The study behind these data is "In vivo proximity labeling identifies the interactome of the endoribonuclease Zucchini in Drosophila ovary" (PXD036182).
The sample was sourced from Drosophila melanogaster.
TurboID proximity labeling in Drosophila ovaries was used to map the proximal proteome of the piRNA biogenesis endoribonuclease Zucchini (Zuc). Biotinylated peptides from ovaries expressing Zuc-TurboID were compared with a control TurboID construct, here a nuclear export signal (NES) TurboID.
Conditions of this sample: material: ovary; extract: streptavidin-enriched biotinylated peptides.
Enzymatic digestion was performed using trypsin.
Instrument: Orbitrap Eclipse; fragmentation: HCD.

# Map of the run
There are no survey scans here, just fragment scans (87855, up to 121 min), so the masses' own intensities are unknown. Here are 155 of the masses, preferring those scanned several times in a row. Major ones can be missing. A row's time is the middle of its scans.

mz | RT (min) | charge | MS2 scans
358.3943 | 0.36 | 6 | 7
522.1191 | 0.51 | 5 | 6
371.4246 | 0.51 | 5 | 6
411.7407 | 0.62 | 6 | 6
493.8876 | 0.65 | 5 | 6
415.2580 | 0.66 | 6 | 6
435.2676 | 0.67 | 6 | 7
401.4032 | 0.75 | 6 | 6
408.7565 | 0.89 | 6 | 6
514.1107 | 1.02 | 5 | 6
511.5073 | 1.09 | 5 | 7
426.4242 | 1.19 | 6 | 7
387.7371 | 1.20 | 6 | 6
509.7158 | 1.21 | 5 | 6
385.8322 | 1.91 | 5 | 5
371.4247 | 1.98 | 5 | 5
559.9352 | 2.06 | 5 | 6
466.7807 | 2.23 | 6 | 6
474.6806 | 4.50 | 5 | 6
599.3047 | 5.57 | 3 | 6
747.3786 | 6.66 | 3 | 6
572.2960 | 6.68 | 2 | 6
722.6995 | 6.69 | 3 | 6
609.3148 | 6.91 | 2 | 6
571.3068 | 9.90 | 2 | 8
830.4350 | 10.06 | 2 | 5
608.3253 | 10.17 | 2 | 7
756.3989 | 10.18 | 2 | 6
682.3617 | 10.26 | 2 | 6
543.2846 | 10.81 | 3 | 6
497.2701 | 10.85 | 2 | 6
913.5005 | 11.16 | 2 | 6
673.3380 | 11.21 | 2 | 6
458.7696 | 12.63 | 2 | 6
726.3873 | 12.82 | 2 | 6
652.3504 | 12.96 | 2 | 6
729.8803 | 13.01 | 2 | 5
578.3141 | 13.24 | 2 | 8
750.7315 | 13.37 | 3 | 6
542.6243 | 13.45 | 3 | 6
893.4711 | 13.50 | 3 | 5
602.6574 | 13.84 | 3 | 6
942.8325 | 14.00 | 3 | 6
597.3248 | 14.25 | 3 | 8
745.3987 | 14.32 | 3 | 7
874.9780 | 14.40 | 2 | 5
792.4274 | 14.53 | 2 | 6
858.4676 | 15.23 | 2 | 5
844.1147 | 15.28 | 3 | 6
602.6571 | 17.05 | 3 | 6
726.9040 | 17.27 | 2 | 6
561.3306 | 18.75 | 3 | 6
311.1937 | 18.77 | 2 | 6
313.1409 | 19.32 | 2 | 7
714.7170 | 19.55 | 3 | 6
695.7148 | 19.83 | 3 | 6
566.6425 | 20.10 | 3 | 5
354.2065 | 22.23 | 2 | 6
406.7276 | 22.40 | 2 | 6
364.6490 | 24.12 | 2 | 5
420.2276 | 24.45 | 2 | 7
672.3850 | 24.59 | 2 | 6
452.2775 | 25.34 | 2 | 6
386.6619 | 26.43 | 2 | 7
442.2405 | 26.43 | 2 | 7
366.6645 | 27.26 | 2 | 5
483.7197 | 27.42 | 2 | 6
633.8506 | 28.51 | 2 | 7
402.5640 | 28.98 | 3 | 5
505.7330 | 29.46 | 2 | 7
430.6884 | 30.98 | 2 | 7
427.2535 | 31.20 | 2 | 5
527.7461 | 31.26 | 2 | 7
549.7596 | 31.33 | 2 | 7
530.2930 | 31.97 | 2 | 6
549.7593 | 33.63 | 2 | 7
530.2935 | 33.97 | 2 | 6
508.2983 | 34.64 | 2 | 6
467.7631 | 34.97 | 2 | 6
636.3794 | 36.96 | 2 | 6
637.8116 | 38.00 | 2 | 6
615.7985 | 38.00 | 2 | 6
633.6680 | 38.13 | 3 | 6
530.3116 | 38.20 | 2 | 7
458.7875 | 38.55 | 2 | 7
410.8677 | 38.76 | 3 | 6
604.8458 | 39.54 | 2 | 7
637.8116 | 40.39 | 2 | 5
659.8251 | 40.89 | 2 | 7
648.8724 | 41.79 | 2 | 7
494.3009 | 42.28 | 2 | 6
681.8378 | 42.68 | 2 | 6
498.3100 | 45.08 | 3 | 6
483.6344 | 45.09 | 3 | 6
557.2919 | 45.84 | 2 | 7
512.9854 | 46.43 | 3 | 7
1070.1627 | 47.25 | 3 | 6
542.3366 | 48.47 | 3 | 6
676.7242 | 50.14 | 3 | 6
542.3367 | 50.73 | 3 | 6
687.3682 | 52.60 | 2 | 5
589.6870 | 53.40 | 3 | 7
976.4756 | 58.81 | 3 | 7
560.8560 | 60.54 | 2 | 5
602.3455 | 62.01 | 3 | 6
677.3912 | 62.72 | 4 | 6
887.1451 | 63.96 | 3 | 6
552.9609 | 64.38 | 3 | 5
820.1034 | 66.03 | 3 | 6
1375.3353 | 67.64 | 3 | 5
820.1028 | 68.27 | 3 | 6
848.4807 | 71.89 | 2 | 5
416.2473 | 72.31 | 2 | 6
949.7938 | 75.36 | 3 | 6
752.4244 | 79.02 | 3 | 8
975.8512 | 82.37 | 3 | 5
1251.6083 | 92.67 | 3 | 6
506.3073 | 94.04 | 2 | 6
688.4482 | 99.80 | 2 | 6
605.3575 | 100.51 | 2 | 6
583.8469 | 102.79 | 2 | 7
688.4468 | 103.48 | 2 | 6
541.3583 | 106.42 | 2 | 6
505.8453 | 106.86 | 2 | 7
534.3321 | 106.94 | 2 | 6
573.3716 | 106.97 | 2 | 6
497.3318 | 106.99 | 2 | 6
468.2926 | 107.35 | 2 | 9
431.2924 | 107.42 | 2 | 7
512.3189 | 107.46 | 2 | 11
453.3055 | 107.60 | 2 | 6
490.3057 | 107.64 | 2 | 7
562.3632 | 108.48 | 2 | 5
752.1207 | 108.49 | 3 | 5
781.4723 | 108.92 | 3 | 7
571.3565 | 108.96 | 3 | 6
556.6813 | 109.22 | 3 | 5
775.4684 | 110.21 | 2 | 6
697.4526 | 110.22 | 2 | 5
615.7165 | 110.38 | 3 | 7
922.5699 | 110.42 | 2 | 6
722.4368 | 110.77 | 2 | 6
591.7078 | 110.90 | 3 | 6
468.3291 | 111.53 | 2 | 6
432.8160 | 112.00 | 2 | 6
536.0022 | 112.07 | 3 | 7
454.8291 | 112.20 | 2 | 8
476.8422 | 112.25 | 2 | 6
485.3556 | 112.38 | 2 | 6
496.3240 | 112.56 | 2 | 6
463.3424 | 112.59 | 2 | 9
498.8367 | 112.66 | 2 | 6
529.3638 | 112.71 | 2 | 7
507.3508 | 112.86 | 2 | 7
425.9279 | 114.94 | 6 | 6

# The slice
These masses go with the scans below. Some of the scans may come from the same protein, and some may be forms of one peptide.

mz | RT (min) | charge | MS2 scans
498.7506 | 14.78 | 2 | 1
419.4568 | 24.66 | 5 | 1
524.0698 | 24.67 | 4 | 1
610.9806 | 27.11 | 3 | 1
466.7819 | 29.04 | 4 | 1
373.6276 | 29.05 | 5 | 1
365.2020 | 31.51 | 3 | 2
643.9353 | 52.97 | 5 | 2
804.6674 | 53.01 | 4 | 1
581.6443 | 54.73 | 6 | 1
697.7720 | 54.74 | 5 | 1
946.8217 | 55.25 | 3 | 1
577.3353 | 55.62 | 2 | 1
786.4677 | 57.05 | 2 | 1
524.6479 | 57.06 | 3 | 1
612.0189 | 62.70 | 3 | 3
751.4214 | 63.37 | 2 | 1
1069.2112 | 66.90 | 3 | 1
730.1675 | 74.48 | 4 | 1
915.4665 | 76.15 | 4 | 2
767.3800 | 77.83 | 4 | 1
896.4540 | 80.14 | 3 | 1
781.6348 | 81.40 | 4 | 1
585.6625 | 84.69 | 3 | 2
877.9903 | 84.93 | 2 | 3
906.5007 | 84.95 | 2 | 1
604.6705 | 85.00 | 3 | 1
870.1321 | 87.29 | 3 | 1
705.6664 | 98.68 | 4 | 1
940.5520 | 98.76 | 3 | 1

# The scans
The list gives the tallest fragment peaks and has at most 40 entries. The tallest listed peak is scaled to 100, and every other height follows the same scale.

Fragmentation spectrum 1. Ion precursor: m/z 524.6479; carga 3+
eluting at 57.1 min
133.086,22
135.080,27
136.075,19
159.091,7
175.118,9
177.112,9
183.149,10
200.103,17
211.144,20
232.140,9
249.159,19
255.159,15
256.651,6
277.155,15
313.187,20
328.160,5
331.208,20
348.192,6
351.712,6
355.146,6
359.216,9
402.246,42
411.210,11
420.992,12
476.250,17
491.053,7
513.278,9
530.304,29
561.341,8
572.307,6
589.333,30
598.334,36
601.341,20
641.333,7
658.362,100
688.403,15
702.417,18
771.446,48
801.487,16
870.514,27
Possible peptides:
#1 YIAQIIVLGAQAVGR | firm
Peak labels: 136.08 is imm Y; 175.12 is y1; 200.10 is int AQ; 232.14 is y2; 249.16 is a2; 277.16 is b2; 313.19 is int IAQ; 328.16 is int GAQA; 331.21 is y3; 348.19 is b3; 402.25 is y4; 476.25 is b4; 513.28 is y5-NH3; 530.30 is y5; 561.34 is a5; 572.31 is b5-NH3; 589.33 is b5; 601.34 is y6; 641.33 is y7-NH3; 658.36 is y7; 702.42 is b6; 771.45 is y8; 801.49 is b7; 870.51 is y9

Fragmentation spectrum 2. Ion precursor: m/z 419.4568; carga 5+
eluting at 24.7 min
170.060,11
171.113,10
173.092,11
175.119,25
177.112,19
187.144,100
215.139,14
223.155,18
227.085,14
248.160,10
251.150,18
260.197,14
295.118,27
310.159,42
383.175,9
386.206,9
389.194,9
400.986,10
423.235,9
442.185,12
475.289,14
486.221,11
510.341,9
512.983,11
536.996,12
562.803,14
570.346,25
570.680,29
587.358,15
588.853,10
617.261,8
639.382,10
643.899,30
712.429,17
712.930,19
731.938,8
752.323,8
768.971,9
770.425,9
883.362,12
Possible peptides:
#1 TLGITALHIKLRATGGNKTK | good
Peak labels: 187.14 is a2; 215.14 is b2; 248.16 is y2; 423.24 is int TALH; 475.29 is y13(3+); 512.98 is y14(3+); 570.35 is y16(3+); 570.68 is y16(3+) M+1; 587.36 is y11(2+); 643.90 is y12(2+); 712.43 is y13(2+); 712.93 is y13(2+) M+1; 768.97 is y14(2+)

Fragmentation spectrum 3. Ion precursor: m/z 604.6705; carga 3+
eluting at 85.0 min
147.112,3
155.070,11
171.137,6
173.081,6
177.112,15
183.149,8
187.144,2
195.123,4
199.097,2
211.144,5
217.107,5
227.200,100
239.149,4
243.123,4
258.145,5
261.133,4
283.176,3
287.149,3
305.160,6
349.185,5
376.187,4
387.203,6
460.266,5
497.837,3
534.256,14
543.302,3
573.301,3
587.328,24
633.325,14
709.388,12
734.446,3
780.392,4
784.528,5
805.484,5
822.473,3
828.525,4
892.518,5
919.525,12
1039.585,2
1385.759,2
Possible peptides:
#1 [+57.0215]-ISFEVFLPIYQAISK | fair
Peak labels: 147.11 is y1; 258.15 is b2; 376.19 is int FEV; 387.20 is b3-H2O; 460.27 is y8(2+); 534.26 is b4; 573.30 is int PIYQA; 633.33 is b5; 709.39 is y6; 780.39 is b6; 822.47 is y7; 919.53 is y8

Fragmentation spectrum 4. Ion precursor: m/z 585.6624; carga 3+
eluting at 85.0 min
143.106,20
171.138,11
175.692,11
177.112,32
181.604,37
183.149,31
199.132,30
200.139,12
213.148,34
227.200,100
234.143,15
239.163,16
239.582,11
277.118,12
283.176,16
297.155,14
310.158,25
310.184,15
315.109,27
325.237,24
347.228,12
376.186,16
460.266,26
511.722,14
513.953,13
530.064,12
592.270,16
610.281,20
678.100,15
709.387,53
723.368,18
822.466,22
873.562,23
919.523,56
Possible peptides:
#1 ISFEVFLPIYQAISK | good
Peak labels: 234.14 is y2; 347.23 is y3; 376.19 is int FEV; 460.27 is y8(2+); 709.39 is y6; 723.37 is b6; 822.47 is y7; 919.52 is y8

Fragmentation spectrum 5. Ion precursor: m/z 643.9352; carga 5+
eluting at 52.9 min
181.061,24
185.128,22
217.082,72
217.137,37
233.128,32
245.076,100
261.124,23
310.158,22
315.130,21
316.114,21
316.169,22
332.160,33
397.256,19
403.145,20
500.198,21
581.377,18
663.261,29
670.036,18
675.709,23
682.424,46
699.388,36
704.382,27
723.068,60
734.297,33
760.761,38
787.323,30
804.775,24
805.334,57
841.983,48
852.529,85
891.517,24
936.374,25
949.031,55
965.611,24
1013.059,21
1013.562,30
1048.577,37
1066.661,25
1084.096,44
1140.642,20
Possible peptides:
#1 DEASPYAAMLAAQDVAEKC[+57.0215]KTLGITALHIK | firm
Peak labels: 185.13 is int LA; 217.08 is a2; 233.13 is int PY-CO; 245.08 is b2; 261.12 is int PY; 315.13 is int AQD; 316.11 is b3; 316.17 is int AML; 332.16 is int PYA; 397.26 is y3; 403.15 is b4; 500.20 is b5; 581.38 is y5; 663.26 is b6; 675.71 is y18(3+); 682.42 is y6; 699.39 is y19(3+); 723.07 is y20(3+); 734.30 is b7; 760.76 is y21(3+); 787.32 is b8-H2O; 805.33 is b8; 841.98 is y15(2+); 852.53 is y8; 891.52 is y16(2+); 936.37 is b9; 949.03 is y17(2+); 965.61 is y9; 1013.06 is y18(2+); 1013.56 is y18(2+) M+1; 1048.58 is y19(2+); 1066.66 is y10; 1084.10 is y20(2+); 1140.64 is y21(2+)

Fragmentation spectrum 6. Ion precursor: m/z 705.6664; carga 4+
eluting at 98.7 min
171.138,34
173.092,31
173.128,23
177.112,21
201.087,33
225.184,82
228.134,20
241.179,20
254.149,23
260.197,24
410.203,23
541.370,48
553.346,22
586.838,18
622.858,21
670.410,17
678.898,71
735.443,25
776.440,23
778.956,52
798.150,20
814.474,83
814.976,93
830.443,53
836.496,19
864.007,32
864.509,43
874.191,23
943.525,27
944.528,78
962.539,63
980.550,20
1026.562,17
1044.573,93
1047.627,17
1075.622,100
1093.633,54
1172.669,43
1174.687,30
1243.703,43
Possible peptides:
#1 EALNPRIVSLVASLLAKTIC[+57.0215]EPALLK | firm
Peak labels: 173.09 is a2; 201.09 is b2; 228.13 is int LN; 260.20 is y2; 410.20 is b4-H2O; 541.37 is y5; 553.35 is int PRIVS; 586.84 is y10(2+); 670.41 is y6; 678.90 is y12(2+); 735.44 is y13(2+); 776.44 is b7-H2O; 778.96 is y14(2+); 798.15 is y22(3+); 814.47 is y15(2+); 814.98 is y15(2+) M+1; 830.44 is y7; 864.01 is y16(2+); 864.51 is y16(2+) M+1; 943.53 is y8; 962.54 is b9-H2O; 980.55 is b9; 1026.56 is y9-H2O; 1044.57 is y9; 1075.62 is b20(2+); 1093.63 is b10; 1172.67 is y10; 1174.69 is b11-H2O; 1243.70 is y11

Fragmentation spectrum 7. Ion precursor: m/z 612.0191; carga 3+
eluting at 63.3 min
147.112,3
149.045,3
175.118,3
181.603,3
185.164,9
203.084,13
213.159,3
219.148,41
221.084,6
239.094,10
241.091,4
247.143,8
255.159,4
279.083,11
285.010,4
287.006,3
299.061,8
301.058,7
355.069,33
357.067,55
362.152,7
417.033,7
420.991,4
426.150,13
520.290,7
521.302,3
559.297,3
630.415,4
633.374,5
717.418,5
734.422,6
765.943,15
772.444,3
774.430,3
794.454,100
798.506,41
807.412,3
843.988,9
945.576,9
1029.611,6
Possible peptides:
#1 FVGPFTRPVVTIMTLR | firm
Peak labels: 175.12 is y1; 219.15 is a2; 247.14 is b2; 520.29 is y4; 633.37 is y5; 717.42 is y12(2+); 734.42 is y6; 765.94 is y13(2+); 794.45 is y14(2+); 843.99 is y15(2+); 1029.61 is y9

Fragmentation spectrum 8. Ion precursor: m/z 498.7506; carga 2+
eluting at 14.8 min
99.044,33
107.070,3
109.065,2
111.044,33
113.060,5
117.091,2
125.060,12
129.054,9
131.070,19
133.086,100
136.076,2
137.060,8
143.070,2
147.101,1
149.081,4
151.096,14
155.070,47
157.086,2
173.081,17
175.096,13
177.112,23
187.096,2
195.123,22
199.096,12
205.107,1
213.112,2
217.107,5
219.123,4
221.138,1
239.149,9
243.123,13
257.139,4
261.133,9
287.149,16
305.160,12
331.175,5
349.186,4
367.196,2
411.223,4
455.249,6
Possible peptides:
#1 YYWHSIK | tentative
Peak labels: 136.08 is imm Y

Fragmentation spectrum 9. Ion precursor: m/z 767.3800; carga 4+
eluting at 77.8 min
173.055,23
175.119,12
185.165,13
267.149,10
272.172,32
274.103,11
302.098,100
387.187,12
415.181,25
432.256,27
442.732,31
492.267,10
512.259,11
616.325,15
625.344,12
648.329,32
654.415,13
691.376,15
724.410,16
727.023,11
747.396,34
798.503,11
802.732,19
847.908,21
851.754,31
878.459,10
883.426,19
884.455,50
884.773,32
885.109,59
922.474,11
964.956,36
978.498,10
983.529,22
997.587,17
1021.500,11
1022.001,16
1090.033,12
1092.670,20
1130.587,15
Possible peptides:
#1 DGEIVFGVAHIYASFNDTFVHVTDLSGR | firm
Peak labels: 173.06 is b2; 175.12 is y1; 274.10 is a3; 302.10 is b3; 387.19 is a4; 415.18 is b4; 432.26 is y4; 442.73 is y8(2+); 492.27 is y9(2+); 616.33 is y11(2+); 648.33 is y6; 727.02 is y19(3+); 747.40 is y7; 802.73 is y22(3+); 847.91 is y15(2+); 851.75 is y23(3+); 883.43 is y16(2+); 884.46 is y8; 884.77 is y24(3+); 885.11 is y24(3+) M+1; 922.47 is y25(3+); 964.96 is y17(2+); 983.53 is y9; 1021.50 is y18(2+); 1022.00 is y18(2+) M+1; 1090.03 is y19(2+); 1130.59 is y10

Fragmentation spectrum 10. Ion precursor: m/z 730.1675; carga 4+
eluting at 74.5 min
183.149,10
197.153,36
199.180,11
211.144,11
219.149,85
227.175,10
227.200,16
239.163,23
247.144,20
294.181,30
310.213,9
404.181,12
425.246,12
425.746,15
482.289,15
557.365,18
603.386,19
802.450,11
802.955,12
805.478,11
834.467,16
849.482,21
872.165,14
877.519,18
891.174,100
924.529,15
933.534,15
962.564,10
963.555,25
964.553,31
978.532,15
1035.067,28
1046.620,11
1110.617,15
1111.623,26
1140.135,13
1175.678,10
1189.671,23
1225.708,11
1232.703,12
Possible peptides:
#1 FVGPFTRPVVTIMTLRNNSALPLVFK | tentative
Peak labels: 219.15 is a2; 247.14 is b2; 294.18 is y2; 310.21 is int PLV; 603.39 is y5; 802.45 is y14(2+); 802.96 is y14(2+) M+1; 872.17 is y23(3+); 891.17 is y24(3+)

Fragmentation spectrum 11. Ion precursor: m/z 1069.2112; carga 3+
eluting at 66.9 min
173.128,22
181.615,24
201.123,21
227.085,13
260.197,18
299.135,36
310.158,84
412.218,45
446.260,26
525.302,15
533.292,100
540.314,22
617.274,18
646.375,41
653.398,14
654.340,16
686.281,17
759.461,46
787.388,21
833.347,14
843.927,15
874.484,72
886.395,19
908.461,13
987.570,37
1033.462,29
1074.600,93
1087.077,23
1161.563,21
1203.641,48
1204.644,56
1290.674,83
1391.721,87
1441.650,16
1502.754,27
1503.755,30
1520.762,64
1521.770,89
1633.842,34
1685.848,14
Possible peptides:
#1 LSSEDK[+226.0776]FKPSNLLETSESLDLLSGEIK | good
Peak labels: 173.13 is a2; 201.12 is b2; 260.20 is y2; 299.14 is int PSN; 412.22 is int PSNL; 446.26 is y4; 525.30 is int PSNLL; 533.29 is y5; 617.27 is int DK[+226.0776]F; 646.38 is y6; 654.34 is int PSNLLE; 686.28 is int SEDK[+226.0776]; 759.46 is y7; 874.48 is y8; 886.40 is b6; 987.57 is y9; 1033.46 is b7; 1074.60 is y10; 1087.08 is y20(2+); 1161.56 is b8; 1203.64 is y11; 1204.64 is y11 M+1; 1290.67 is y12; 1391.72 is y13; 1502.75 is y14-H2O; 1503.76 is y14-H2O M+1; 1520.76 is y14; 1521.77 is y14 M+1; 1633.84 is y15; 1685.85 is b13

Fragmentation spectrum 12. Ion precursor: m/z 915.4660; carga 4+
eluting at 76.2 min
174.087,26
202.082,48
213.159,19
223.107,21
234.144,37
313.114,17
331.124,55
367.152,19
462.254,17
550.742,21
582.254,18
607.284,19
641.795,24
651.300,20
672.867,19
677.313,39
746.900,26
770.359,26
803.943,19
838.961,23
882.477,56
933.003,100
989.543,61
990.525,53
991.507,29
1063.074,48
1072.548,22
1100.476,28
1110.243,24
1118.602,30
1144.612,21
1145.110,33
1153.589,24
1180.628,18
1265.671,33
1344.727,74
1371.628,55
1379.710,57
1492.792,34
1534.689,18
Possible peptides:
#1 NSEIC[+57.0215]RPQDLSAYFLTSALLNFKSAQLEEVSK | firm
Peak labels: 174.09 is a2; 202.08 is b2; 234.14 is y2; 313.11 is b3-H2O; 331.12 is b3; 462.25 is y4; 550.74 is b9(2+); 607.28 is b10(2+); 641.80 is b11-H2O(2+); 677.31 is b12-H2O(2+); 746.90 is y13(2+); 838.96 is y15(2+); 882.48 is y16(2+); 933.00 is y17(2+); 989.54 is y18(2+); 1063.07 is y19(2+); 1072.55 is y28(3+); 1100.48 is b9; 1110.24 is y29(3+); 1118.60 is y10; 1144.61 is y20(2+); 1145.11 is y20(2+) M+1; 1265.67 is y11; 1371.63 is b12; 1379.71 is y12; 1492.79 is y13; 1534.69 is b13

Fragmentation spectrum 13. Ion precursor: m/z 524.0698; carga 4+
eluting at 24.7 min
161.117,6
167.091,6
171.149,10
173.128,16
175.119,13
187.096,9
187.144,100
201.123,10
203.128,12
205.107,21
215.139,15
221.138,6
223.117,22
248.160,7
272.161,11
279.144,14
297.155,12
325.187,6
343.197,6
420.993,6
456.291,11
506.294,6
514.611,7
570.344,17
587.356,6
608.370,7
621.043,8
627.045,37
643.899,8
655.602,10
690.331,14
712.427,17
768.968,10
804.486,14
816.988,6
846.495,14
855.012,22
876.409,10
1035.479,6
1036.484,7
The same neutral mass as scan 2, in a different charge state and at about the same time. Shared peaks include scan 2's b2, y2, y11(2+), y12(2+), y13(2+), y14(2+) and y16(3+).
Possible peptides:
#1 TLGITALHIKLRATGGNKTK | good
Peak labels: 187.14 is a2; 215.14 is b2; 248.16 is y2; 272.16 is b3; 343.20 is int GITA; 570.34 is y16(3+); 587.36 is y11(2+); 627.05 is y18(3+); 643.90 is y12(2+); 712.43 is y13(2+); 768.97 is y14(2+); 804.49 is y15(2+); 846.50 is y16-NH3(2+); 855.01 is y16(2+)

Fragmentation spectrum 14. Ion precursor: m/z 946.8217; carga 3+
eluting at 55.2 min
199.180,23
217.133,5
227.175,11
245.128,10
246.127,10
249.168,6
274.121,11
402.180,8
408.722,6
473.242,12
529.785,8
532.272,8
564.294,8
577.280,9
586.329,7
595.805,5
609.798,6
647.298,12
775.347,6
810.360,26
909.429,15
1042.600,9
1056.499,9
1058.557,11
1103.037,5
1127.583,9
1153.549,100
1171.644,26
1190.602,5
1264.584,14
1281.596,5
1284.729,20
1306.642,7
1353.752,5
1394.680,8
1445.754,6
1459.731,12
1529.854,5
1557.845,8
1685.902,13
Possible peptides:
#1 IIPFRSTQVEIC[+57.0215]LQPFVYDQQEK | firm
Peak labels: 199.18 is a2; 217.13 is int PF-CO; 227.18 is b2; 245.13 is int PF; 246.13 is int IC[+57.0215]-CO; 274.12 is int IC[+57.0215]; 402.18 is int C[+57.0215]LQ; 532.27 is y4; 577.28 is y9(2+); 586.33 is b10(2+); 647.30 is y5; 810.36 is y6; 909.43 is y7; 1042.60 is b9; 1056.50 is y8; 1153.55 is y9; 1171.64 is b10; 1264.58 is y10-NH3; 1284.73 is b11; 1306.64 is y21(2+); 1394.68 is y11; 1529.85 is a13; 1557.85 is b13; 1685.90 is b14

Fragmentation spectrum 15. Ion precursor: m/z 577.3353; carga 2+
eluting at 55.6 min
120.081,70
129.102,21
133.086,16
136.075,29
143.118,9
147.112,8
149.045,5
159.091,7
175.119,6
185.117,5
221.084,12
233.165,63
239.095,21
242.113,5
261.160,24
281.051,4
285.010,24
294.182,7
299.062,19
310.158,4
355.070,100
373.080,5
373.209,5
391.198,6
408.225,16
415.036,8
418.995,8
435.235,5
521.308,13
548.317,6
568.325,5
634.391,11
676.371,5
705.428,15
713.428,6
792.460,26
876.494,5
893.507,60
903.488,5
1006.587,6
Possible peptides:
#1 FLTSALLNFK | firm
Peak labels: 120.08 is imm F; 129.10 is y1-H2O; 147.11 is y1; 233.17 is a2; 261.16 is b2; 294.18 is y2; 373.21 is int LTSA; 391.20 is y3-NH3; 408.23 is y3; 521.31 is y4; 568.33 is precursor-H2O(2+); 634.39 is y5; 705.43 is y6; 792.46 is y7; 893.51 is y8; 1006.59 is y9

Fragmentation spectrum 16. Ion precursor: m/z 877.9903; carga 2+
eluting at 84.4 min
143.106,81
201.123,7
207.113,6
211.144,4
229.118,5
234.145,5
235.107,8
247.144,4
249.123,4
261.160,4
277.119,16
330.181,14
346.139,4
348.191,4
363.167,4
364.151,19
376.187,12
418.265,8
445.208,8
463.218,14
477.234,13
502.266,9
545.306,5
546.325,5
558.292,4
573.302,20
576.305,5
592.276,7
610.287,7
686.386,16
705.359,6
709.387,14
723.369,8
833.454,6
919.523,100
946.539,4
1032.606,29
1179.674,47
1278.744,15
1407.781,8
The same neutral mass as scan 4, in a different charge state. The peaks in common include scan 4's b6, y2, y6 and y8.
Possible peptides:
#1 ISFEVFLPIYQAISK | firm
Peak labels: 201.12 is b2; 207.11 is int SF-CO; 211.14 is int LP; 229.12 is int EV; 234.15 is y2; 235.11 is int SF; 247.14 is int VF; 249.12 is int FE-CO; 261.16 is int FL; 277.12 is int FE; 330.18 is b3-H2O; 346.14 is int SFE-H2O; 348.19 is b3; 363.17 is int YQA; 364.15 is int SFE; 376.19 is int FEV; 418.27 is y4; 463.22 is int SFEV; 477.23 is b4; 502.27 is int PIYQ; 546.33 is y5; 558.29 is b5-H2O; 573.30 is int PIYQA; 576.31 is b5; 686.39 is int PIYQAI; 705.36 is b6-H2O; 709.39 is y6; 723.37 is b6; 919.52 is y8; 1032.61 is y9; 1179.67 is y10; 1278.74 is y11; 1407.78 is y12

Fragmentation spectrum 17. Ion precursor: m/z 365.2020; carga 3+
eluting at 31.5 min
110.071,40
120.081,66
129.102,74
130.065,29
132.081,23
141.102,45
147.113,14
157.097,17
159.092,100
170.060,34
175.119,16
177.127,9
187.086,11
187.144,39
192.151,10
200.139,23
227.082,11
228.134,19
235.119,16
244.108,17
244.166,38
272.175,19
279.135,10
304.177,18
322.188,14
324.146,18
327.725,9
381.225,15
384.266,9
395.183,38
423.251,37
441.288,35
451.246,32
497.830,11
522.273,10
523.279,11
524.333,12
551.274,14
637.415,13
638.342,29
Possible peptides:
#1 IWGVAWHPK | tentative
Peak labels: 110.07 is imm H; 129.10 is y1-H2O; 147.11 is y1; 159.09 is imm W; 228.13 is int GVA; 244.17 is y2; 272.18 is a2; 381.23 is y3; 395.18 is int AWH; 638.34 is y5

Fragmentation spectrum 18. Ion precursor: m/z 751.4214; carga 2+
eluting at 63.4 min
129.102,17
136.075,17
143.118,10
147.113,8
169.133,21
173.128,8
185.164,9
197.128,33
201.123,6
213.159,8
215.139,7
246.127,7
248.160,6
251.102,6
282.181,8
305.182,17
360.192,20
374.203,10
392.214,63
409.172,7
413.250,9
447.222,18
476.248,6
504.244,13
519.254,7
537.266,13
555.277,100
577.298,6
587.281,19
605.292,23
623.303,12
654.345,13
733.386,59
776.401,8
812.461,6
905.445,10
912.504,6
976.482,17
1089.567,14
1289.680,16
Possible peptides:
#1 IVSILAEWSTLNR | good
Peak labels: 185.16 is a2; 213.16 is b2; 282.18 is b3-H2O; 776.40 is y6; 905.45 is y7; 976.48 is y8; 1089.57 is y9; 1289.68 is y11

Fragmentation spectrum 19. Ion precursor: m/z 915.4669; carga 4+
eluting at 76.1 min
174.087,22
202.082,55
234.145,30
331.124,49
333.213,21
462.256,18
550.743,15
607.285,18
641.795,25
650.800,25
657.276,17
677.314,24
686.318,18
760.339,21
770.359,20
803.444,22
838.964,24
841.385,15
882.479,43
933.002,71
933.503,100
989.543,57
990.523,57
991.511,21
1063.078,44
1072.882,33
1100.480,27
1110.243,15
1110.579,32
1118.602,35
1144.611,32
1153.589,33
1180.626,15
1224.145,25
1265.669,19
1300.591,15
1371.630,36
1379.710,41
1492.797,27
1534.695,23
The same precursor as scan 12 and at about the same time. Recurring here: scan 12's y13, y15(2+), y16(2+), y17(2+), y18(2+), y19(2+), y20(2+) and y29(3+).
Possible peptides:
#1 NSEIC[+57.0215]RPQDLSAYFLTSALLNFKSAQLEEVSK | firm
Peak labels: 174.09 is a2; 202.08 is b2; 234.15 is y2; 331.12 is b3; 333.21 is y3; 462.26 is y4; 550.74 is b9(2+); 607.29 is b10(2+); 641.80 is b11-H2O(2+); 650.80 is b11(2+); 677.31 is b12-H2O(2+); 686.32 is b12(2+); 760.34 is b6; 803.44 is y14(2+); 838.96 is y15(2+); 841.39 is b14(2+); 882.48 is y16(2+); 933.00 is y17(2+); 933.50 is y17(2+) M+1; 989.54 is y18(2+); 1063.08 is y19(2+); 1100.48 is b9; 1110.24 is y29(3+); 1110.58 is y29(3+) M+1; 1118.60 is y10; 1144.61 is y20(2+); 1265.67 is y11; 1300.59 is b11; 1371.63 is b12; 1379.71 is y12; 1492.80 is y13; 1534.70 is b13

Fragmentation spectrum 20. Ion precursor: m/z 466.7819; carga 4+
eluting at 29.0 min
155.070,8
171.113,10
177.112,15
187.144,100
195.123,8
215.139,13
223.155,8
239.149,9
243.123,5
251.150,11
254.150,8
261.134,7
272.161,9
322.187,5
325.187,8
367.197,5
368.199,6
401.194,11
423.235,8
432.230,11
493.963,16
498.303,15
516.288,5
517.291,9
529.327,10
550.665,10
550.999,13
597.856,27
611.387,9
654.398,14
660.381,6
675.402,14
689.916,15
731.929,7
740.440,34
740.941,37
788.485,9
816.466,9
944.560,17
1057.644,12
Relative to scan 2, this peptide measures about 229.15 Da lighter. Recurring here: that scan's b2. Shifted by that mass, divided by the ion's charge: that scan's y12(2+) to 529.33 (y10(2+) here), y13(2+) to 597.86 (y11(2+) here), y14(2+) to 654.40 (y12(2+) here), y16(3+) to 493.96 (y14(3+) here).
Possible peptides:
#1 TLGITALHIKLRATGGNK | firm
Peak labels: 171.11 is int LG; 187.14 is a2; 215.14 is b2; 223.16 is int LH-CO; 251.15 is int LH; 254.15 is b3-H2O; 272.16 is b3; 322.19 is int ALH; 423.24 is int TALH; 493.96 is y14(3+); 529.33 is y10(2+); 550.67 is y16(3+); 551.00 is y16(3+) M+1; 597.86 is y11(2+); 654.40 is y12(2+); 689.92 is y13(2+); 731.93 is y14-NH3(2+); 740.44 is y14(2+); 740.94 is y14(2+) M+1; 816.47 is y8; 944.56 is y9; 1057.64 is y10
Likely interfering peptide: KQQILLSTQLVK (3+), giving 498.30 is b4; 611.39 is b5; 675.40 is y6; 788.49 is y7

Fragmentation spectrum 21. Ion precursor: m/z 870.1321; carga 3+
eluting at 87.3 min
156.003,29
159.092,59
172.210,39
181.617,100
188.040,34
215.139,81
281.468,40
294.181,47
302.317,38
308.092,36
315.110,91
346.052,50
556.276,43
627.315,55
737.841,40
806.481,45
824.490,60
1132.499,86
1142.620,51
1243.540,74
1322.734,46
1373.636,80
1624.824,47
Possible peptides:
#1 ELIQLNLLNIALQNNNYADFFK | good
Peak labels: 215.14 is a2; 294.18 is y2; 556.28 is y4; 627.32 is y5; 806.48 is b7-H2O; 824.49 is b7; 1132.50 is y9; 1243.54 is y10-NH3; 1373.64 is y11

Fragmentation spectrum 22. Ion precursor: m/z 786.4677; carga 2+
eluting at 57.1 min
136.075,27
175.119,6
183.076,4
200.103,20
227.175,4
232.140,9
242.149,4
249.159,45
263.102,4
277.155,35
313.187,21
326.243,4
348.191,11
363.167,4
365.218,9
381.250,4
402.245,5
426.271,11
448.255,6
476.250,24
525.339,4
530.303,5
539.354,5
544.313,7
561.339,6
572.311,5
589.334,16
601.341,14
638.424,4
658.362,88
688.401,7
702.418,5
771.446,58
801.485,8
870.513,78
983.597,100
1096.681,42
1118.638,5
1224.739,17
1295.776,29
Same neutral mass as scan 1, in a different charge state and at about the same time. Recurring here: that scan's y1, y2, y4, y5, y6, y7, y8 and y9.
Possible peptides:
#1 YIAQIIVLGAQAVGR | firm
Peak labels: 136.08 is imm Y; 175.12 is y1; 200.10 is int AQ; 227.18 is int II; 232.14 is y2; 242.15 is int QI; 249.16 is a2; 277.16 is b2; 313.19 is int IAQ; 326.24 is int IIV; 348.19 is b3; 402.25 is y4; 426.27 is int IAQI; 448.26 is a4; 476.25 is b4; 530.30 is y5; 561.34 is a5; 572.31 is b5-NH3; 589.33 is b5; 601.34 is y6; 658.36 is y7; 702.42 is b6; 771.45 is y8; 801.49 is b7; 870.51 is y9; 983.60 is y10; 1096.68 is y11; 1224.74 is y12; 1295.78 is y13

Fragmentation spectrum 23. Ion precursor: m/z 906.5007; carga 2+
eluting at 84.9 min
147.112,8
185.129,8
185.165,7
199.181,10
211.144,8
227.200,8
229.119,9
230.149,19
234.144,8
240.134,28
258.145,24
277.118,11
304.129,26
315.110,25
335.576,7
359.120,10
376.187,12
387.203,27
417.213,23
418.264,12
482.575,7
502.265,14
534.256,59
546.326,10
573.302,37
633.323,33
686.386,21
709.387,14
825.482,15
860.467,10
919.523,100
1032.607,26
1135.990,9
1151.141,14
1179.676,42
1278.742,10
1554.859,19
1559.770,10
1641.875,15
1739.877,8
Against scan 16, this peptide measures about 57.02 Da heavier. The peaks in common include that scan's y2, y4, y5, y6, y8, y9, y10 and y11. Shifted by that mass: that scan's b2 to 258.15, b4 to 534.26, b5 to 633.32.
Possible peptides:
#1 [+57.0215]-ISFEVFLPIYQAISK | good
Peak labels: 147.11 is y1; 185.13 is int AI; 211.14 is int LP; 229.12 is int EV; 230.15 is a2; 234.14 is y2; 240.13 is b2-H2O; 258.15 is b2; 277.12 is int FE; 376.19 is int FEV; 387.20 is b3-H2O; 418.26 is y4; 502.27 is int PIYQ; 534.26 is b4; 546.33 is y5; 573.30 is int PIYQA; 633.32 is b5; 686.39 is int PIYQAI; 709.39 is y6; 919.52 is y8; 1032.61 is y9; 1179.68 is y10; 1278.74 is y11; 1554.86 is y13; 1641.88 is y14

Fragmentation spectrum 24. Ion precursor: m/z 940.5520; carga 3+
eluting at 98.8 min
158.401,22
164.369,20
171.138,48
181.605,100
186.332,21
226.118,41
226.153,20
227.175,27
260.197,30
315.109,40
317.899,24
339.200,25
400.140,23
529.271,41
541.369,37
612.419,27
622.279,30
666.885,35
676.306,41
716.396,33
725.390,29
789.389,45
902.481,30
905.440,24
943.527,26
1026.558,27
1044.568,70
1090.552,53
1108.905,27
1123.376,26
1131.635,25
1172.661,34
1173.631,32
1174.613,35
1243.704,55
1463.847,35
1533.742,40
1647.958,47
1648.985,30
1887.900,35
Same neutral mass as scan 6, at another charge and at about the same time. The peaks in common include scan 6's y2, y5, y8, y9, y10 and y11.
Possible peptides:
#1 EALNPRIVSLVASLLAKTIC[+57.0215]EPALLK | good
Peak labels: 260.20 is y2; 541.37 is y5; 666.89 is b13-H2O(2+); 943.53 is y8; 1026.56 is y9-H2O; 1044.57 is y9; 1131.64 is b21-NH3(2+); 1172.66 is y10; 1243.70 is y11; 1463.85 is b14; 1647.96 is b16

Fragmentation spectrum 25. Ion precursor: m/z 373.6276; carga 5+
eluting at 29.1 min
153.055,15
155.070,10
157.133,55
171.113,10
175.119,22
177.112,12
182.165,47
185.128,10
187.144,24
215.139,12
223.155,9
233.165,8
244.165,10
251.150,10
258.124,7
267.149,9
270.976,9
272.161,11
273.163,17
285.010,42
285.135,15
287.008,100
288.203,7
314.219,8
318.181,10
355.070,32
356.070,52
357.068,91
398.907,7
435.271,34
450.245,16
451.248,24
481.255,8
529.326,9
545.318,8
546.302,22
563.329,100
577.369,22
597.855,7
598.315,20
The same neutral mass as scan 20, in a different charge state and at about the same time. Recurring here: that scan's b2, b3, y10(2+) and y11(2+).
Possible peptides:
#1 TLGITALHIKLRATGGNK | good
Peak labels: 187.14 is a2; 215.14 is b2; 244.17 is a3; 272.16 is b3; 318.18 is y3; 398.91 is y11(3+); 529.33 is y10(2+); 597.86 is y11(2+)

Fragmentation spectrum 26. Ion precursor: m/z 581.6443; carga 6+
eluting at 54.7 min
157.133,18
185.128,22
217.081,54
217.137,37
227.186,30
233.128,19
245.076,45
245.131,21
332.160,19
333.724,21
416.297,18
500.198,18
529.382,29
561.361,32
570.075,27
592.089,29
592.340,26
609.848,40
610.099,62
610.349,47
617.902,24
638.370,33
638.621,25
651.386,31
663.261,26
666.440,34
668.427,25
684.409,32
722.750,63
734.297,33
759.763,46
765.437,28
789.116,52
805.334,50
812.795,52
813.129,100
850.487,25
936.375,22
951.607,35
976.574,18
Against scan 5, this peptide measures about 269.18 Da heavier. Recurring here: that scan's b2, b5, b6, b7, b8 and b9. Moved by the same mass, divided by the ion's charge: scan 5's y3 to 666.44 (y5 here), y6 to 951.61 (y8 here), y15(2+) to 976.57 (y17(2+) here), y18(3+) to 765.44 (y20(3+) here), y19(3+) to 789.12 (y21(3+) here).
Possible peptides:
#1 DEASPYAAMLAAQDVAEKC[+57.0215]KTLGITALHIKLR | firm
Peak labels: 157.13 is int LA-CO; 185.13 is int LA; 217.08 is a2; 217.14 is int ML-CO; 245.08 is b2; 245.13 is int ML; 332.16 is int PYA; 333.72 is y5(2+); 416.30 is y3; 500.20 is b5; 529.38 is y4; 561.36 is y10(2+); 617.90 is y11(2+); 651.39 is y17(3+); 663.26 is b6; 666.44 is y5; 668.43 is y12(2+); 684.41 is y18(3+); 722.75 is y19(3+); 734.30 is b7; 765.44 is y20(3+); 789.12 is y21(3+); 805.33 is b8; 812.80 is y22(3+); 813.13 is y22(3+) M+1; 850.49 is y23(3+); 936.38 is b9; 951.61 is y8; 976.57 is y17(2+)

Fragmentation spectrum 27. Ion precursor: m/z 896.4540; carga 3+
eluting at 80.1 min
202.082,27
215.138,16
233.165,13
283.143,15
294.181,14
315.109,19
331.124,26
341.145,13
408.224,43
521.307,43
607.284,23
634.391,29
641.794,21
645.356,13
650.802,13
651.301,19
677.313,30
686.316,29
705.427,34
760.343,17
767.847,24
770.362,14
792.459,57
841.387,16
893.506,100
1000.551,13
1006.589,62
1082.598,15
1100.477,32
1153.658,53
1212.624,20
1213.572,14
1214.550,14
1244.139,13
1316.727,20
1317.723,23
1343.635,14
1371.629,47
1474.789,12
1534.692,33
Compared with scan 12, this peptide measures about 971.49 Da lighter. Shared peaks include scan 12's b2, b3, b9, b10(2+), b12 and b13. Shifted by that mass: that scan's y11 to 294.18 (y2 here), y12 to 408.22 (y3 here), y13 to 521.31 (y4 here).
Possible peptides:
#1 NSEIC[+57.0215]RPQDLSAYFLTSALLNFK | firm
Peak labels: 202.08 is b2; 215.14 is int LT; 294.18 is y2; 331.12 is b3; 341.15 is int PQD; 408.22 is y3; 521.31 is y4; 607.28 is b10(2+); 634.39 is y5; 641.79 is b11-H2O(2+); 650.80 is b11(2+); 651.30 is b11(2+) M+1; 677.31 is b12-H2O(2+); 686.32 is b12(2+); 705.43 is y6; 760.34 is b6; 767.85 is b13(2+); 792.46 is y7; 841.39 is b14(2+); 893.51 is y8; 1006.59 is y9; 1100.48 is b9; 1153.66 is y10; 1213.57 is b10; 1316.73 is y11; 1317.72 is y11 M+1; 1343.64 is a12; 1371.63 is b12; 1474.79 is y13; 1534.69 is b13

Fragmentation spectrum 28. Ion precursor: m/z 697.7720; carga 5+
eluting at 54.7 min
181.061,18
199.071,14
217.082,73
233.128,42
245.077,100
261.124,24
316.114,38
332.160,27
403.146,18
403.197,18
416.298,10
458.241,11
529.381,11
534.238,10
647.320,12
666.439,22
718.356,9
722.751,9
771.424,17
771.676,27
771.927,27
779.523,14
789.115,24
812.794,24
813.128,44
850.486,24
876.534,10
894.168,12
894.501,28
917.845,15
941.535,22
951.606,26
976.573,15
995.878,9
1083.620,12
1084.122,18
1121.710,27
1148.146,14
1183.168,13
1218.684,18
The same neutral mass as scan 26, in a different charge state and at about the same time. Shared peaks include that scan's y4, y5, y8, y17(2+), y19(3+), y21(3+), y22(3+) and y23(3+).
Possible peptides:
#1 DEASPYAAMLAAQDVAEKC[+57.0215]KTLGITALHIKLR | firm
Peak labels: 217.08 is a2; 233.13 is int PY-CO; 245.08 is b2; 261.12 is int PY; 316.11 is b3; 332.16 is int PYA; 403.15 is b4; 403.20 is int PYAA; 416.30 is y3; 529.38 is y4; 534.24 is int PYAAM; 647.32 is int PYAAML; 666.44 is y5; 722.75 is y19(3+); 779.52 is y6; 789.12 is y21(3+); 812.79 is y22(3+); 813.13 is y22(3+) M+1; 850.49 is y23(3+); 876.53 is y15(2+); 894.17 is y24(3+); 894.50 is y24(3+) M+1; 917.85 is y25(3+); 951.61 is y8; 976.57 is y17(2+); 995.88 is y27(3+); 1083.62 is y19(2+); 1084.12 is y19(2+) M+1; 1121.71 is y10; 1183.17 is y21(2+); 1218.68 is y22(2+)

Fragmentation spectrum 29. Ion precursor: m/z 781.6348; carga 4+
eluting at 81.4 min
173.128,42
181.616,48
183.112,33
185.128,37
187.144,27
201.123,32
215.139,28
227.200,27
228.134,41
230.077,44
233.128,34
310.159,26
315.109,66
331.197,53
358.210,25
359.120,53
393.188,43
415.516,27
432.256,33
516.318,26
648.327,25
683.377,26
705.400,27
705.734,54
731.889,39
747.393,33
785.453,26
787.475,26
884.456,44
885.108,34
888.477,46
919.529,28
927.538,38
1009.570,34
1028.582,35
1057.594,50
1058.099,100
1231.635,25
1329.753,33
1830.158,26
Possible peptides:
#1 [+57.0215]-DGEIVFGVAHIYASFNDTFVHVTDLSGR | speculative
Peak labels: 230.08 is b2; 359.12 is b3; 432.26 is y4; 648.33 is y6; 747.39 is y7; 884.46 is y8; 1231.64 is y11

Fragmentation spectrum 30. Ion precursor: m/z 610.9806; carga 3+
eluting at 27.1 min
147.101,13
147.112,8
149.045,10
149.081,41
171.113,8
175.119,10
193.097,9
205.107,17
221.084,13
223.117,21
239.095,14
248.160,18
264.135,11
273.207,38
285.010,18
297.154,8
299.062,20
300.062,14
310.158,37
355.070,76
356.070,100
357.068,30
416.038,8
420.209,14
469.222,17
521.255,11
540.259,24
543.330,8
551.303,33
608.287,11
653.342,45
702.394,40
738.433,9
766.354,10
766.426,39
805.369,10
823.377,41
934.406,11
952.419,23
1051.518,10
Possible peptides:
#1 GGK[+226.0776]AIIIEGGTSTGDTK | good
Peak labels: 147.11 is y1; 248.16 is y2; 420.21 is y4; 469.22 is b3; 521.26 is y5; 540.26 is b4; 608.29 is y6; 653.34 is b5; 738.43 is a6; 766.35 is y8; 766.43 is b6; 805.37 is y9-H2O; 823.38 is y9; 934.41 is y10-H2O; 952.42 is y10

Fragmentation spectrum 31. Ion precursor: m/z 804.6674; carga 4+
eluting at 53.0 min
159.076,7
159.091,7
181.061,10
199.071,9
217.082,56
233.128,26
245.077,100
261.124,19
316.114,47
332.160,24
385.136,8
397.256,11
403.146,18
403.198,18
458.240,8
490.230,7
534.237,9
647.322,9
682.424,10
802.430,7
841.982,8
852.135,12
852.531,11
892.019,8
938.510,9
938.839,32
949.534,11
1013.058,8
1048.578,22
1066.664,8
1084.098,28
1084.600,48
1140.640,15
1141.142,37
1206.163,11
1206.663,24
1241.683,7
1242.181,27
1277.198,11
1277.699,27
The same neutral mass as scan 5, in a different charge state and at about the same time. The peaks in common include scan 5's y6, y8, y10, y15(2+), y18(2+), y19(2+), y20(2+) and y21(2+).
Possible peptides:
#1 DEASPYAAMLAAQDVAEKC[+57.0215]KTLGITALHIK | firm
Peak labels: 159.08 is int AS; 217.08 is a2; 233.13 is int PY-CO; 245.08 is b2; 261.12 is int PY; 316.11 is b3; 332.16 is int PYA; 385.14 is b4-H2O; 397.26 is y3; 403.15 is b4; 403.20 is int PYAA; 534.24 is int PYAAM; 647.32 is int PYAAML; 682.42 is y6; 841.98 is y15(2+); 852.53 is y8; 938.51 is y26(3+); 1013.06 is y18(2+); 1048.58 is y19(2+); 1066.66 is y10; 1084.10 is y20(2+); 1084.60 is y20(2+) M+1; 1140.64 is y21(2+); 1141.14 is y21(2+) M+1; 1206.16 is y22(2+); 1206.66 is y22(2+) M+1; 1241.68 is y23(2+); 1277.20 is y24(2+); 1277.70 is y24(2+) M+1

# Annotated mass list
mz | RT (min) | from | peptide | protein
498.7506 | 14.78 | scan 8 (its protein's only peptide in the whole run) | YYWHSIK (uncertain) | LD43819p (Q9V9Q4), if the peptide is right (rests on one peptide)
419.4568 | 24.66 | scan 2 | TLGITALHIKLRATGGNKTK | RpS14a
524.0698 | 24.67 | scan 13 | TLGITALHIKLRATGGNKTK | RpS14a
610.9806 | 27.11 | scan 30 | GGK[+226.0776]AIIIEGGTSTGDTK | dNAT1
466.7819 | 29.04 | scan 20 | TLGITALHIKLRATGGNK | RpS14a
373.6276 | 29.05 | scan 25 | TLGITALHIKLRATGGNK | RpS14a
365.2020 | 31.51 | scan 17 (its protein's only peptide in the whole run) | IWGVAWHPK (uncertain) | Ciao1, if the peptide is right (rests on one peptide)
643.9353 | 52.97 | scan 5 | DEASPYAAMLAAQDVAEKC[+57.0215]KTLGITALHIK | RpS14a
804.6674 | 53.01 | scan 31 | DEASPYAAMLAAQDVAEKC[+57.0215]KTLGITALHIK | RpS14a
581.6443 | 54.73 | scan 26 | DEASPYAAMLAAQDVAEKC[+57.0215]KTLGITALHIKLR | RpS14a
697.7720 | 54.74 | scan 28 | DEASPYAAMLAAQDVAEKC[+57.0215]KTLGITALHIKLR | RpS14a
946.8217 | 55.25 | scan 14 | IIPFRSTQVEIC[+57.0215]LQPFVYDQQEK | Vap33
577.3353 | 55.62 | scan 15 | FLTSALLNFK | GH07286p (Q9VD14)
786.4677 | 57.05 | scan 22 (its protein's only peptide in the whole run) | YIAQIIVLGAQAVGR | blp (rests on one peptide)
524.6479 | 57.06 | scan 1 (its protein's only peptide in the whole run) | YIAQIIVLGAQAVGR | blp (rests on one peptide)
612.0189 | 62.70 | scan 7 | FVGPFTRPVVTIMTLR | Vap33
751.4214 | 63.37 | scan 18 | IVSILAEWSTLNR | GH07286p (Q9VD14)
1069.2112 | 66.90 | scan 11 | LSSEDK[+226.0776]FKPSNLLETSESLDLLSGEIK | Vap33
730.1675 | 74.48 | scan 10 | FVGPFTRPVVTIMTLRNNSALPLVFK (uncertain) | Vap33, if the peptide is right
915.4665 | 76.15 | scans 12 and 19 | NSEIC[+57.0215]RPQDLSAYFLTSALLNFKSAQLEEVSK | GH07286p (Q9VD14)
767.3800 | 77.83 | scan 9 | DGEIVFGVAHIYASFNDTFVHVTDLSGR | RpS14a
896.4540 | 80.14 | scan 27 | NSEIC[+57.0215]RPQDLSAYFLTSALLNFK | GH07286p (Q9VD14)
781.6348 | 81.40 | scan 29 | [+57.0215]-DGEIVFGVAHIYASFNDTFVHVTDLSGR (only a guess) | RpS14a, if the peptide is right
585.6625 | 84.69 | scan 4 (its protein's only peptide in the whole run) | ISFEVFLPIYQAISK | Mlc-c (rests on one peptide)
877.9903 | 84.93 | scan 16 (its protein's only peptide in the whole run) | ISFEVFLPIYQAISK | Mlc-c (rests on one peptide)
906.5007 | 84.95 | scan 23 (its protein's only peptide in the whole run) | [+57.0215]-ISFEVFLPIYQAISK | Mlc-c (rests on one peptide)
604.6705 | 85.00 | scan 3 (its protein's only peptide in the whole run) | [+57.0215]-ISFEVFLPIYQAISK (uncertain) | Mlc-c, if the peptide is right (rests on one peptide)
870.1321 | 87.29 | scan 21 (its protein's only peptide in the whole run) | ELIQLNLLNIALQNNNYADFFK | CSN8 (rests on one peptide)
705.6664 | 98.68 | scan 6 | EALNPRIVSLVASLLAKTIC[+57.0215]EPALLK | dNAT1
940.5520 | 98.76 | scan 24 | EALNPRIVSLVASLLAKTIC[+57.0215]EPALLK | dNAT1

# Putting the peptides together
- Scans 2, 5, 9, 13, 20, 25, 26, 28 and 31: 5 peptides of Small ribosomal subunit protein uS11A (RpS14a, C0HKA0). These scans cover residues 23-50 and 67-106 of its 151 residues. Scan 29 may belong here too.
- Scans 6, 24 and 30: 2 peptides of Eukaryotic translation initiation factor 4 gamma 2 (dNAT1, Q5KTT4). These scans cover residues 78-94 and 1256-1281 of its 1526 residues.
- Scans 7, 11 and 14: 3 peptides of LD30122p (Vap33, Q9W4N8). These scans cover residues 20-35, 63-85 and 175-201 of its 269 residues. Scan 10 may belong here too.
- Scans 12, 15, 18, 19 and 27: 4 peptides of GH07286p (Dmel\CG13850, Q9VD14). These scans cover residues 118-130 and 309-340 of its 564 residues.